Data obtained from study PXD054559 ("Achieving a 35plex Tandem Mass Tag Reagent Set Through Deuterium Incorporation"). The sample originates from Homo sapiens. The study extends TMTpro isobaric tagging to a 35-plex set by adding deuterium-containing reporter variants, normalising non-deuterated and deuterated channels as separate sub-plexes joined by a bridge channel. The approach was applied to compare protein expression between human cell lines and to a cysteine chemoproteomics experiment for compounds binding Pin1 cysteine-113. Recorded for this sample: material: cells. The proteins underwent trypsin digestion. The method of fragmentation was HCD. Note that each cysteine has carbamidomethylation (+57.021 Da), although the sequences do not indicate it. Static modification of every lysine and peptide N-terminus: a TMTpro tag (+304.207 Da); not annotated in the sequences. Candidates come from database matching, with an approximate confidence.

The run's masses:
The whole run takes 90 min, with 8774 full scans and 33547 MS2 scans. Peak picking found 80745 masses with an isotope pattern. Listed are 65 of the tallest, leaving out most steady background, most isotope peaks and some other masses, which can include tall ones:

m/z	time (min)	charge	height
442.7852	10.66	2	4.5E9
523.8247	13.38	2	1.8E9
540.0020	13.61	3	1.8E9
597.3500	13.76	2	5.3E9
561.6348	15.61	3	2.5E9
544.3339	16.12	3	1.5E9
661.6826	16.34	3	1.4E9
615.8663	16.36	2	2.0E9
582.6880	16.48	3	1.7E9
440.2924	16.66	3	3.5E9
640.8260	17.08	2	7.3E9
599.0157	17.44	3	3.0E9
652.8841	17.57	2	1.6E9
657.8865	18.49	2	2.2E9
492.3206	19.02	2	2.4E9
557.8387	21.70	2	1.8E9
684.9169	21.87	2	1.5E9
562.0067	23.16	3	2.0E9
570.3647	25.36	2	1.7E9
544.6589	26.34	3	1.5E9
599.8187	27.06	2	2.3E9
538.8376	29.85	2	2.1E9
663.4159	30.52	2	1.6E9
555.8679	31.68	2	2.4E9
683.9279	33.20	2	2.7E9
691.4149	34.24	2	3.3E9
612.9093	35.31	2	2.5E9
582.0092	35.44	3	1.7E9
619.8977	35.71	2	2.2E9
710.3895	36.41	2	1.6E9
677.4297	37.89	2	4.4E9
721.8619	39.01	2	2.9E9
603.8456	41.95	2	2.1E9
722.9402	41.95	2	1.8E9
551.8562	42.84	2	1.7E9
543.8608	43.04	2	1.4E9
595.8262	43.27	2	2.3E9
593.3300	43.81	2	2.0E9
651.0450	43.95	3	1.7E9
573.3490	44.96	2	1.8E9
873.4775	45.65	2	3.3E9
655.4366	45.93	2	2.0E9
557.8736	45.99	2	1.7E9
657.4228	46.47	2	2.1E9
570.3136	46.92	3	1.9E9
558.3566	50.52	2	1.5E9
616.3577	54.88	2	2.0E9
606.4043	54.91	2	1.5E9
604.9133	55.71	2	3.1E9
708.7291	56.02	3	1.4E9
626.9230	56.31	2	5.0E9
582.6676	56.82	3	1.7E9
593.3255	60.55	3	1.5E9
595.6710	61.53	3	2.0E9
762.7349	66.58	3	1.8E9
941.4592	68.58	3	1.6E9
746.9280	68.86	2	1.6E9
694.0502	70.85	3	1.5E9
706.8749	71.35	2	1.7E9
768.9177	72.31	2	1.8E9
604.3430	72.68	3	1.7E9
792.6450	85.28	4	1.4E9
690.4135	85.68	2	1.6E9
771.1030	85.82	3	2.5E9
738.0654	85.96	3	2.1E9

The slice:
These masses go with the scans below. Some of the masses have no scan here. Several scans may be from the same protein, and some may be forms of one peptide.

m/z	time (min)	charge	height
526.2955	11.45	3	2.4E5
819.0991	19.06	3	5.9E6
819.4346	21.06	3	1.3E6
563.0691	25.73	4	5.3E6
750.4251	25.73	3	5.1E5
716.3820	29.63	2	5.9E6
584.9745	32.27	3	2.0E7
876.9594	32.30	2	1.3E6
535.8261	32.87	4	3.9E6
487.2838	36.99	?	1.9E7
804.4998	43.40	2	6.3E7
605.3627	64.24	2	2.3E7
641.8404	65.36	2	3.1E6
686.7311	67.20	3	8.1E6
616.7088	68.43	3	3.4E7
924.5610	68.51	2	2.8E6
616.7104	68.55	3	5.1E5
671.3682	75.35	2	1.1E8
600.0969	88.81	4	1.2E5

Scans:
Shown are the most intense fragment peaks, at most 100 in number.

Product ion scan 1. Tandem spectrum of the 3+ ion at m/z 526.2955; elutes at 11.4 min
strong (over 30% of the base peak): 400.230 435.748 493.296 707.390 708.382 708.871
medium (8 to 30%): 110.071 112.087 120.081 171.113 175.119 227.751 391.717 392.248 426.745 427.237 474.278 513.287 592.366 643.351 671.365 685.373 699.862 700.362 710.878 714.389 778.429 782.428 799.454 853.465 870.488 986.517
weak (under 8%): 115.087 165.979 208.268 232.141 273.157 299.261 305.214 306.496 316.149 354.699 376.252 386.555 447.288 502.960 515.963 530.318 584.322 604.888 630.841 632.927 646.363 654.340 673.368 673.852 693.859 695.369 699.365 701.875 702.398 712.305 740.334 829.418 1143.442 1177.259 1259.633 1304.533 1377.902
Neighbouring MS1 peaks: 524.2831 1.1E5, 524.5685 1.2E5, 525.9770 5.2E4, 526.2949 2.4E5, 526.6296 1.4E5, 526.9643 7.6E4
Leading candidate: STVDAPTAAGR[Methyl]GR
Assignment confidence: fairly high, 85%
Peak annotations:
435.75	y9^2+
707.39	b4
400.23	y8^2+
493.30	b2
685.37	y7-17
782.43	y8-17
778.43	b5
175.12	y1
592.37	b3
870.49	y9
799.45	y8
392.25	b1
391.72	y8-17^2+
513.29	y5-17
426.75	y9-18^2+
853.47	y9-17
112.09	imm R-17
427.24	y9-17^2+
232.14	y2
702.40	y7
673.37	b11^2+
305.21	cleaved tag
701.88	b12^2+
584.32	y6-17
530.32	y5
316.15	TVD internal

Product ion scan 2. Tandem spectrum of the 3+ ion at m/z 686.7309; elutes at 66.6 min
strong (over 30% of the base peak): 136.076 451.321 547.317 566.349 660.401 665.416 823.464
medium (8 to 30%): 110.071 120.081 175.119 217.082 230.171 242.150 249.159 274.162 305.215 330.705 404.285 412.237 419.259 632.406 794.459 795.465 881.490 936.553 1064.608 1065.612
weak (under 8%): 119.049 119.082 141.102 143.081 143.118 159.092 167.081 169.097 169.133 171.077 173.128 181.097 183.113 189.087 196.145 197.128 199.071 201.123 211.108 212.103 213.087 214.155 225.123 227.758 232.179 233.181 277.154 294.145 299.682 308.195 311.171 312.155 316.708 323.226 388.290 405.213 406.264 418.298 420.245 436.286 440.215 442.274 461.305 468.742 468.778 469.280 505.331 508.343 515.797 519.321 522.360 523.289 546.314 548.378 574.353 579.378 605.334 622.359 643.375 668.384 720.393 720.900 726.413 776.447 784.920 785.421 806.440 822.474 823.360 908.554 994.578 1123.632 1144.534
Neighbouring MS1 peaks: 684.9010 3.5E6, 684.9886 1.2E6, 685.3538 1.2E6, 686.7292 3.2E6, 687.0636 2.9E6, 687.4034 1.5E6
Leading candidate: NQIYIQLSEVDK
Assignment confidence: high, 99%
Peak annotations:
660.40	b3
136.08	imm Y
823.46	b4
547.32	b2
566.35	y2
451.32	y1
665.42	y3
936.55	b5
242.15	QI internal
881.49	y5
305.22	cleaved tag
632.41	a3
1065.61	b6 isotope
249.16	IY-28 internal
795.47	a4
419.26	b1
1064.61	b6
794.46	y4
217.08	SE internal
214.16	QI-28 internal
199.07	SE-18 internal
277.15	IY internal
519.32	a2
994.58	y6
201.12	LS internal
183.11	LS-18 internal
908.55	a5
405.21	QIY internal
173.13	LS-28 internal
806.44	b4-17
189.09	SE-28 internal
776.45	y4-18
643.38	b3-17

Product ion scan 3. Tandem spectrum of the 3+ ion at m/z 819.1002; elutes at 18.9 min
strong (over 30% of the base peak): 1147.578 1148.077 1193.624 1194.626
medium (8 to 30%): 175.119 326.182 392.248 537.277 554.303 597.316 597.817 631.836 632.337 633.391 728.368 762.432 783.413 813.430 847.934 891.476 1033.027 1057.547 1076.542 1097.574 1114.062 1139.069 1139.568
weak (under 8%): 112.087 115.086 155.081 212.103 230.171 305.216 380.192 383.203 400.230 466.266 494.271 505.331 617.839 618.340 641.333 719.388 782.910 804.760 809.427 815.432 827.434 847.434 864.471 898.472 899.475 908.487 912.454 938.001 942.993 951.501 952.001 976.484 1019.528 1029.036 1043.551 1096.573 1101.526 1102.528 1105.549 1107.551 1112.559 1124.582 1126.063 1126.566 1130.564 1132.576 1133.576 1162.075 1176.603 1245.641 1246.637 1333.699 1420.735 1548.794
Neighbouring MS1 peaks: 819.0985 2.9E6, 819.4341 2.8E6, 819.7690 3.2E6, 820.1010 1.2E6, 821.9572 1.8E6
Leading candidate: SLQEEQSRPPTAVSSPGGPAR
Assignment confidence: high, 99%
Peak annotations:
1194.63	y13 isotope
1193.62	y13
175.12	y1
632.34	b8^2+ isotope
554.30	y6
631.84	b8^2+
597.82	y13^2+ isotope
537.28	y6-17
326.18	y3-17
597.32	y13^2+
633.39	b3
392.25	b1
762.43	b4
891.48	b5
728.37	y8
1097.57	y12 isotope
813.43	parent-17^3+
1096.57	y12
782.91	y16^2+
505.33	b2
952.00	b15^2+ isotope
847.43	y17^2+
899.48	b14-17^2+
112.09	imm R-17
827.43	y9
1176.60	y13-17
898.47	y10
641.33	y7
1019.53	b6
809.43	y9-18
942.99	b15-17^2+
380.19	PGGPA internal
305.22	cleaved tag
383.20	y4-17
1132.58	b20-17^2+
400.23	y4
951.50	b15^2+
1246.64	b8-17 isotope
212.10	PGG internal
1245.64	b8-17
864.47	b13^2+
466.27	PPTAV internal

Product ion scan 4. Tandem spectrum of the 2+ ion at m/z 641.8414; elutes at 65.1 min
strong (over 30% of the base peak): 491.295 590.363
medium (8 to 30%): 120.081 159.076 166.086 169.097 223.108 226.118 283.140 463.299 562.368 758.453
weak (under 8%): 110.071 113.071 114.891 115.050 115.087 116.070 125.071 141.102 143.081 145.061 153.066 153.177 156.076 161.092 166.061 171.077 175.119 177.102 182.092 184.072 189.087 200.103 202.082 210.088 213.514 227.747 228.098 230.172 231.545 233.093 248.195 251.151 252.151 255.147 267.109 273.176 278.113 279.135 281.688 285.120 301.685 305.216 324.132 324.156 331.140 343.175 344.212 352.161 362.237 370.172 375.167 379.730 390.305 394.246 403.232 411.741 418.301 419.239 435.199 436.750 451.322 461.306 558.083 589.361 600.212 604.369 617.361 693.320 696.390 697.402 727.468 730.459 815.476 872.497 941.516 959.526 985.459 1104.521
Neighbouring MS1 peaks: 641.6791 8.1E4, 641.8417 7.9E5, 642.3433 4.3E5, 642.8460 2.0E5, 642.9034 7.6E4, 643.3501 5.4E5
Leading candidate: WVPAGGSTGF
Assignment confidence: high, 99%
Peak annotations:
590.36	b2
491.30	b1
166.09	y1
120.08	imm F
463.30	a1
223.11	y2
562.37	a2
758.45	b4
226.12	PAG internal
283.14	PAGG internal
169.10	PA internal
159.08	TG internal
872.50	b6
171.08	ST-18 internal
141.10	PA-28 internal
305.22	cleaved tag
941.52	b7-18
815.48	b5
324.16	y3
184.07	GGS-18 internal
115.05	GG internal
730.46	a4
145.06	GS internal
693.32	y8
189.09	ST internal
370.17	PAGGS internal
959.53	b7
202.08	GGS internal
161.09	ST-28 internal

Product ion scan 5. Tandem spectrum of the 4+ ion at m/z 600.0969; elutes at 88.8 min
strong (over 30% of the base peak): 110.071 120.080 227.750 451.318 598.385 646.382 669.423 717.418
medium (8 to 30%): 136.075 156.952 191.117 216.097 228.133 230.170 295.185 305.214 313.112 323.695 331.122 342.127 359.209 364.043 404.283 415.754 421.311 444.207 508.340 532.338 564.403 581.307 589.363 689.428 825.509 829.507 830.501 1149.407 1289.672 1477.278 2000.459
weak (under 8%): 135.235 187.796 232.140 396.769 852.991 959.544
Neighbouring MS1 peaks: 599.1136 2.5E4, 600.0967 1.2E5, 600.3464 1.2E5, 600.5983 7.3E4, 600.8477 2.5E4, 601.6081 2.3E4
Leading candidate: VQGGALEDSQLVAGVAFK
Assignment confidence: high, 99%
Peak annotations:
717.42	b5
451.32	y1
598.39	y2
646.38	b4
120.08	imm F
669.42	y3
404.28	b1
689.43	a5
830.50	b6
228.13	VAG internal
532.34	b2
305.21	cleaved tag
331.12	DSQ internal
313.11	DSQ-18 internal
825.51	y5
1289.67	b10
216.10	SQ internal
444.21	DSQL internal
589.36	b3
959.54	b7

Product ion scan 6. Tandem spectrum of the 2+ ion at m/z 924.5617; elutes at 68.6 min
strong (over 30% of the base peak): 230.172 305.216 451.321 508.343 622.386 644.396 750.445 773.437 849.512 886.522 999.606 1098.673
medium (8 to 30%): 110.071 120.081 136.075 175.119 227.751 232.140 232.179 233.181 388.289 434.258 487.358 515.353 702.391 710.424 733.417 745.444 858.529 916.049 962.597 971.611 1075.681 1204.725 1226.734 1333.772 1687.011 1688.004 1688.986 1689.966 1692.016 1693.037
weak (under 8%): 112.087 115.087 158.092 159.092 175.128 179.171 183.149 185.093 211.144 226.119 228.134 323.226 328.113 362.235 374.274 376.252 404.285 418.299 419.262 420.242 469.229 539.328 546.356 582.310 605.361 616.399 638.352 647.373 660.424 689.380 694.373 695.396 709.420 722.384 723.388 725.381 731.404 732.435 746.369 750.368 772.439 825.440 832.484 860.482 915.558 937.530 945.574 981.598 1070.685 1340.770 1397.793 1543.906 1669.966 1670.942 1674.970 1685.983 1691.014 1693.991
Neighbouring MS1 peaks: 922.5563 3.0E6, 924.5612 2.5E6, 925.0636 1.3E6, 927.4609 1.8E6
Leading candidate: PIEEIIVQNGK
Assignment confidence: high, 99%
Peak annotations:
773.44	b4
886.52	b5
999.61	b6
305.22	cleaved tag
849.51	y5
451.32	y1
750.45	y4
1098.67	b7
508.34	y2
644.40	b3
622.39	y3
515.35	b2
962.60	y6
733.42	y4-17
487.36	a2
858.53	a5
745.44	a4
1226.73	b8
1075.68	y7
1204.73	y8
971.61	a6
916.05	parent-17^2+
1333.77	y9
616.40	a3
732.44	y4-18
832.48	y5-17
1340.77	b9
374.27	a1
915.56	parent-18^2+
605.36	y3-17
1070.69	a7
945.57	y6-17
1397.79	b10
228.13	VQ internal
981.60	b6-18

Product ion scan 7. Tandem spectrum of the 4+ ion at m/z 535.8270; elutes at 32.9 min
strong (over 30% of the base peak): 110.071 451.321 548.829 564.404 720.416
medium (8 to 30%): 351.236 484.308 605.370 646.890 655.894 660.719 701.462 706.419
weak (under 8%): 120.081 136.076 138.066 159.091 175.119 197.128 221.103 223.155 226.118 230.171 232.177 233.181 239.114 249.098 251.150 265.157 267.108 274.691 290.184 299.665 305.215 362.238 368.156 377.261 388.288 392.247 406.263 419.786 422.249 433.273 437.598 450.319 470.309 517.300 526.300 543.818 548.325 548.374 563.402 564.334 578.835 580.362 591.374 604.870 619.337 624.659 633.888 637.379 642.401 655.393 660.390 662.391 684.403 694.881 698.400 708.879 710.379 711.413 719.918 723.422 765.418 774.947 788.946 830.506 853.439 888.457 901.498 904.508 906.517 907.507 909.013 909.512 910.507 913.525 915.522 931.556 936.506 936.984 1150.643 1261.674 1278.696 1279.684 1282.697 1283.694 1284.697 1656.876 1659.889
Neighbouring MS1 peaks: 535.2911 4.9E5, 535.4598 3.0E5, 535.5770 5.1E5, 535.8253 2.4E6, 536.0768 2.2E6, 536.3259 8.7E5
Leading candidate: TKEELTEHIK
Assignment confidence: high, 99%
Peak annotations:
110.07	imm H
451.32	y1
564.40	y2
720.42	b7^2+
548.83	b4^2+
655.89	b6^2+
605.37	b5^2+
646.89	b6-18^2+
351.24	y3^2+
484.31	b3^2+
701.46	y3
305.22	cleaved tag
223.16	HI-28 internal
711.41	b7-18^2+
419.79	b2^2+
526.30	b8^3+
931.56	y5
267.11	EH internal
788.95	b8^2+
830.51	y4
249.10	EH-18 internal
251.15	HI internal
368.16	TEH internal
406.26	b1
578.84	y7-17^2+
239.11	EH-28 internal

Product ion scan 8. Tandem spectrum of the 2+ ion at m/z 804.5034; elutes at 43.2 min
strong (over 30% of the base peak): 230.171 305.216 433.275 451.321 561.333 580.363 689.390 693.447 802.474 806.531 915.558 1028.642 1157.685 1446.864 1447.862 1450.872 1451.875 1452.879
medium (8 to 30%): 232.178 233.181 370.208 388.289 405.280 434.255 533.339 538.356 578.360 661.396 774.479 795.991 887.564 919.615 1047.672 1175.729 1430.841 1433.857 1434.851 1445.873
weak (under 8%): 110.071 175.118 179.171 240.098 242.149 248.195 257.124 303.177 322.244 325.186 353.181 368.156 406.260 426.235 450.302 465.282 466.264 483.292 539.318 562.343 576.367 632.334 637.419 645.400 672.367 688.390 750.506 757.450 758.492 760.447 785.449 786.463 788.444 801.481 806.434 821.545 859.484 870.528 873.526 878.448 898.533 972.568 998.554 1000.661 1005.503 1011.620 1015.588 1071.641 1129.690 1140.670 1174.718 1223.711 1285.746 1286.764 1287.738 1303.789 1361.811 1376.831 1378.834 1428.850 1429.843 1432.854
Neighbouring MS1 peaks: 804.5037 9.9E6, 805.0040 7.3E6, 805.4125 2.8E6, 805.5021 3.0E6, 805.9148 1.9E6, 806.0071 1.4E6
Leading candidate: QQQILLEK
Assignment confidence: high, 99%
Peak annotations:
689.39	b3
802.47	b4
915.56	b5
433.28	b1
806.53	y4
451.32	y1
693.45	y3
580.36	y2
1028.64	b6
561.33	b2
305.22	cleaved tag
1157.69	b7
1175.73	y7
919.62	y5
774.48	a4
661.40	a3
405.28	a1
1047.67	y6
533.34	a2
795.99	parent-17^2+
887.56	a5
370.21	QQI internal
898.53	b5-17
257.12	QQ internal
785.45	b4-17
483.29	QQIL internal
672.37	b3-17
1011.62	b6-17
1129.69	a7
242.15	QI internal
Another precursor seems to contribute: EPGTVALVSK [z=2] - y2 538.36, y3 637.42, y4 750.51, b5 788.44, y5 821.55, b6 859.48, b7 972.57, b8 1071.64

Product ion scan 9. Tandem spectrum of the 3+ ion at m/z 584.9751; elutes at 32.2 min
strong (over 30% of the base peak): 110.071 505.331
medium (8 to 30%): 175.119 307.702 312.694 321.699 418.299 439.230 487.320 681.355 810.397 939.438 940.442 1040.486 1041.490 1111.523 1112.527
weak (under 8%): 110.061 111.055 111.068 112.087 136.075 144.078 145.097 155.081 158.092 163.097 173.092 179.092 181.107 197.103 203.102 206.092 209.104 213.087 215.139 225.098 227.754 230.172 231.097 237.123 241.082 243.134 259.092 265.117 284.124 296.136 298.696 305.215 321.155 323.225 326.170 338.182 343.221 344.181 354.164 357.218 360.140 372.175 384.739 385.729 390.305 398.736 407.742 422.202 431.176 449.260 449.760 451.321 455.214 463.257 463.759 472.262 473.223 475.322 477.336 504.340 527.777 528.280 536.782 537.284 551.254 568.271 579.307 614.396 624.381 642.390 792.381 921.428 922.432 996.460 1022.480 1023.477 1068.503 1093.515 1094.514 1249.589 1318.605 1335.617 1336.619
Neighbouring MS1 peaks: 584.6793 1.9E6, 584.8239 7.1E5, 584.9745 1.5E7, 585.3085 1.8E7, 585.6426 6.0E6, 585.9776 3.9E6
Leading candidate: ISHATEELETYR
Assignment confidence: high, 99%
Peak annotations:
110.07	imm H
505.33	b2
321.70	b3^2+
1041.49	y8 isotope
418.30	b1
1040.49	y8
175.12	y1
681.36	y5
487.32	b2-18
940.44	y7 isotope
810.40	y6
939.44	y7
312.69	b3-18^2+
1111.52	y9
439.23	y3
568.27	y4
357.22	b4^2+
642.39	b3
136.08	imm Y
398.74	b5-18^2+
390.31	a1
537.28	b7^2+ isotope
321.16	y2-17
158.09	y1-17
231.10	TE internal
407.74	b5^2+
305.22	cleaved tag
197.10	SH-28 internal
1094.51	y9-17
614.40	a3
536.78	b7^2+
338.18	y2
360.14	TEE internal
225.10	SH internal
472.26	b6^2+
209.10	HA internal
237.12	TY-28 internal
477.34	a2
259.09	EE internal
203.10	TE-28 internal
792.38	y6-18
921.43	y7-18
243.13	EL internal
422.20	y3-17
463.76	b6-18^2+ isotope
173.09	AT internal
1093.52	y9-18
463.26	b6-18^2+
296.14	SHA internal
241.08	EE-18 internal
112.09	imm R-17
213.09	TE-18 internal
473.22	TEEL internal
624.38	b3-18
1022.48	y8-18
528.28	b7-18^2+ isotope
181.11	HA-28 internal
265.12	TY internal
579.31	parent-17^3+
1318.61	y11-17
354.16	EEL-18 internal
527.78	b7-18^2+
215.14	EL-28 internal
1335.62	y11
155.08	AT-18 internal
145.10	AT-28 internal
344.18	LET internal
326.17	LET-18 internal
431.18	ATEE internal
372.18	EEL internal
551.25	y4-17

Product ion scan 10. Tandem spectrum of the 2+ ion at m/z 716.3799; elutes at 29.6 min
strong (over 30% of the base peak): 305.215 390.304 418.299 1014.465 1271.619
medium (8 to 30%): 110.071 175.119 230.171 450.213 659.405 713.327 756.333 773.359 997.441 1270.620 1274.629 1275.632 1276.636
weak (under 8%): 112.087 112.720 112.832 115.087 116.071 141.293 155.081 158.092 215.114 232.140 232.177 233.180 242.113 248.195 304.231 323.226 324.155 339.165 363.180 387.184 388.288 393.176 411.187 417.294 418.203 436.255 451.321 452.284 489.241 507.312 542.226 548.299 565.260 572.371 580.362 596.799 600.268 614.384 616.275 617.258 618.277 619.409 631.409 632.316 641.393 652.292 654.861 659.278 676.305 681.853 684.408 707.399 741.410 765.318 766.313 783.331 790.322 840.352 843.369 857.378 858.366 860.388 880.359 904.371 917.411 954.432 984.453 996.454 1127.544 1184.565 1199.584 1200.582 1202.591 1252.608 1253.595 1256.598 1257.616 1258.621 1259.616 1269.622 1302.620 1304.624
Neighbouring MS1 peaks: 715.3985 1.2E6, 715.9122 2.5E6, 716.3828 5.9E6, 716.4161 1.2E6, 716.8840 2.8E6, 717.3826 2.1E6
Leading candidate: IPGSPPESMGR
Assignment confidence: fairly high, 90%
Peak annotations:
1014.47	y10
418.30	b1
390.30	a1
305.22	cleaved tag
773.36	y7
450.21	y4
756.33	y7-17
175.12	y1
997.44	y10-17
659.41	b4
917.41	y9
324.16	PPE internal
996.45	y10-18
158.09	y1-17
232.14	y2
676.31	y6
112.09	imm R-17
215.11	y2-17
565.26	PGSPPE internal
860.39	y8
411.19	SPPE internal
641.39	b4-18
242.11	PGS internal
631.41	a4
572.37	b3
659.28	y6-17
542.23	PPESM internal
155.08	PG internal
363.18	y3
339.17	PGSP internal
843.37	y8-17
387.18	y7^2+

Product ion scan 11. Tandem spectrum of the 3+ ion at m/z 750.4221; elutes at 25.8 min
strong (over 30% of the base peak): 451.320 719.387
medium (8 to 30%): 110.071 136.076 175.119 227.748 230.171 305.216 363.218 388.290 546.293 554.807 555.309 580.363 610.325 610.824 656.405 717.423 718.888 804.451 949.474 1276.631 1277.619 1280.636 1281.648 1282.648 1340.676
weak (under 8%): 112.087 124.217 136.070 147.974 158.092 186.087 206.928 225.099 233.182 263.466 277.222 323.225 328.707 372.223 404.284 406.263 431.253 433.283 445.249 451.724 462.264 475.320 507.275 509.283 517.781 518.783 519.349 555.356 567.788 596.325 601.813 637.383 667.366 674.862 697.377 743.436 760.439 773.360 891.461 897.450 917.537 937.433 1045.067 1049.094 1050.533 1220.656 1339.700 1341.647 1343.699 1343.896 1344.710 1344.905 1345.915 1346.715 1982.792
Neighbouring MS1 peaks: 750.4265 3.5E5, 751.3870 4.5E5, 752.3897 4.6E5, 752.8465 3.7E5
Leading candidate: TIHSYQGQIISHEK
Assignment confidence: high, 99%
Peak annotations:
451.32	y1
110.07	imm H
580.36	y2
804.45	y4
546.29	b7^2+
305.22	cleaved tag
610.33	b8^2+
656.41	b3
363.22	b4-18^2+
717.42	y3
136.08	imm Y
519.35	b2
917.54	y5
372.22	b4^2+
328.71	b3^2+
517.78	b6^2+
601.81	b8-17^2+
406.26	b1
891.46	b13-17^2+
743.44	b4

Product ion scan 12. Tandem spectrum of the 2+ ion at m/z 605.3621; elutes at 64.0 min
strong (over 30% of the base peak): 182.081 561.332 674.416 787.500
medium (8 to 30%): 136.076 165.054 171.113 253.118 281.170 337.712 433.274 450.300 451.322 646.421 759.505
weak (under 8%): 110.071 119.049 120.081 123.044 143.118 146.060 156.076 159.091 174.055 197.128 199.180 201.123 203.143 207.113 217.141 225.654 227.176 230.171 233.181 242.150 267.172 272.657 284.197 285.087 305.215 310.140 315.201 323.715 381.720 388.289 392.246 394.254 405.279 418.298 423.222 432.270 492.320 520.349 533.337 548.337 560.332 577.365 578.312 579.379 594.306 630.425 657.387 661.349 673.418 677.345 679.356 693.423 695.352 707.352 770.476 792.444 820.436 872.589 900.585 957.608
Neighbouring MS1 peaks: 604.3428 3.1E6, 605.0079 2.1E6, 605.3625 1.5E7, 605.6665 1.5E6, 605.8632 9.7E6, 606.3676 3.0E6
Leading candidate: QQLLIGAY
Assignment confidence: high, 99%
Peak annotations:
674.42	b3
561.33	b2
787.50	b4
182.08	y1
433.27	b1
136.08	imm Y
646.42	a3
171.11	IG internal
253.12	y2
759.51	a4
305.22	cleaved tag
533.34	a2
199.18	LL-28 internal
242.15	QL internal
900.59	b5
957.61	b6
227.18	LL internal
405.28	a1
657.39	b3-17
310.14	y3
284.20	LIG internal
770.48	b4-17
143.12	IG-28 internal
872.59	a5
423.22	y4

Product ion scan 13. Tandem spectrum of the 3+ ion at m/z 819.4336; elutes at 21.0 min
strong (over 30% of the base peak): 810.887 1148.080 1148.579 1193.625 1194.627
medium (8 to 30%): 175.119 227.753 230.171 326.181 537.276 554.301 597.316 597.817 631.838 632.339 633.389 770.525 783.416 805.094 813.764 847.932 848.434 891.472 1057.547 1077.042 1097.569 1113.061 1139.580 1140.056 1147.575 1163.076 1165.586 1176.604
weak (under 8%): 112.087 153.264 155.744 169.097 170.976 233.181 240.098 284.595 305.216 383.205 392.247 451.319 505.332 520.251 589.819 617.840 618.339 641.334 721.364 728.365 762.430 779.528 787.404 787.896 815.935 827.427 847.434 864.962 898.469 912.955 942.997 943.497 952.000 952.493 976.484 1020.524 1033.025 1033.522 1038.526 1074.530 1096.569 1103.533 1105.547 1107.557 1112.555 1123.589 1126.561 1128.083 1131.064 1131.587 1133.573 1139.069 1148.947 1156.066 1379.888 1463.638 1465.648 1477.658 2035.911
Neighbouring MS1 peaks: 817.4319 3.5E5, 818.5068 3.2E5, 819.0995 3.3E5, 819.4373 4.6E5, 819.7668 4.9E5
Relative to scan 3, the neutral mass is about 1.00 Da heavier. The peaks in common include that scan's y6, y7, y8, y9, y10, y12, y13 and y13^2+. Moved by the same mass, divided by the ion's charge: that scan's b6 to 1020.52, b8^2+ to 632.34, b13^2+ to 864.96, b15^2+ to 952.00, y16^2+ to 783.42.
Leading candidate: SLQEEQ[Deamidated]SRPPTAVSSPGGPAR
Assignment confidence: fairly high, 90%
Peak annotations:
1194.63	y13 isotope
1193.63	y13
175.12	y1
632.34	b8^2+
783.42	y16^2+
848.43	y17^2+ isotope
554.30	y6
813.76	parent-17^3+
847.93	y17^2+
597.82	y13^2+ isotope
326.18	y3-17
597.32	y13^2+
633.39	b3
537.28	y6-17
1097.57	b19-17^2+
891.47	b5
1176.60	y13-17
1057.55	b18^2+
762.43	b4
728.37	y8
827.43	y9
112.09	imm R-17
1033.52	y20^2+ isotope
898.47	y10
392.25	b1
1020.52	b6
505.33	b2
864.96	b13^2+
943.50	b15-18^2+ isotope
641.33	y7
976.48	y19^2+
305.22	cleaved tag
383.21	y4-17
1033.03	y20^2+
1107.56	b7
1096.57	y12
952.00	b15^2+
943.00	b15-18^2+

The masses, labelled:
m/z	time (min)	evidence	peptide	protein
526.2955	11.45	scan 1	STVDAPTAAGR[Methyl]GR	CCT7
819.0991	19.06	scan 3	SLQEEQSRPPTAVSSPGGPAR	SLC4A1AP
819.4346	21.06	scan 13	SLQEEQ[Deamidated]SRPPTAVSSPGGPAR	SLC4A1AP
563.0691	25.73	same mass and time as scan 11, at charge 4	TIHSYQGQIISHEK	MIA2
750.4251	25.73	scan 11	TIHSYQGQIISHEK	MIA2
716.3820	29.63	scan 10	IPGSPPESMGR	GDI2
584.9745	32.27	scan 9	ISHATEELETYR	MIA2 (or a close relative)
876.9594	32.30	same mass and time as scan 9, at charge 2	ISHATEELETYR	MIA2 (or a close relative)
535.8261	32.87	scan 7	TKEELTEHIK	MIA2 (or a close relative)
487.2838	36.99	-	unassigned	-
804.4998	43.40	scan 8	QQQILLEK	SLC4A1AP
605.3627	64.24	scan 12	QQLLIGAY	CCT7
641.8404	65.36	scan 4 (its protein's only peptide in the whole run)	WVPAGGSTGF	ENAH (rests on one peptide)
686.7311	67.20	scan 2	NQIYIQLSEVDK	MIA2 (or a close relative)
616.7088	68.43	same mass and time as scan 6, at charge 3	PIEEIIVQNGK	GDI2
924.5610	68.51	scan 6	PIEEIIVQNGK	GDI2
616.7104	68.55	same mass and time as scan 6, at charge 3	PIEEIIVQNGK	GDI2
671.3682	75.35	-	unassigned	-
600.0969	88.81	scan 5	VQGGALEDSQLVAGVAFK	CCT7

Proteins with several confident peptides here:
- Scans 1, 5 and 12: 3 peptides of T-complex protein 1 subunit eta (CCT7, Q99832). These scans cover residues 200-217, 431-438 and 525-537 of its 543 residues.
- Scans 2, 7, 9 and 11: 4 peptides of Melanoma inhibitory activity protein 2 (MIA2, Q96PC5). These scans cover residues 942-963, 1029-1040 and 1053-1066 of its 1412 residues. 3 of the peptides could also come from a close relative.
- Scans 3, 8 and 13: 2 peptides of Kanadaptin (SLC4A1AP, Q9BWU0). These scans cover residues 76-96 and 244-251 of its 742 residues.
- Scans 6 and 10: 2 peptides of Rab GDP dissociation inhibitor beta (GDI2, P50395). These scans cover residues 58-68 and 254-264 of its 445 residues.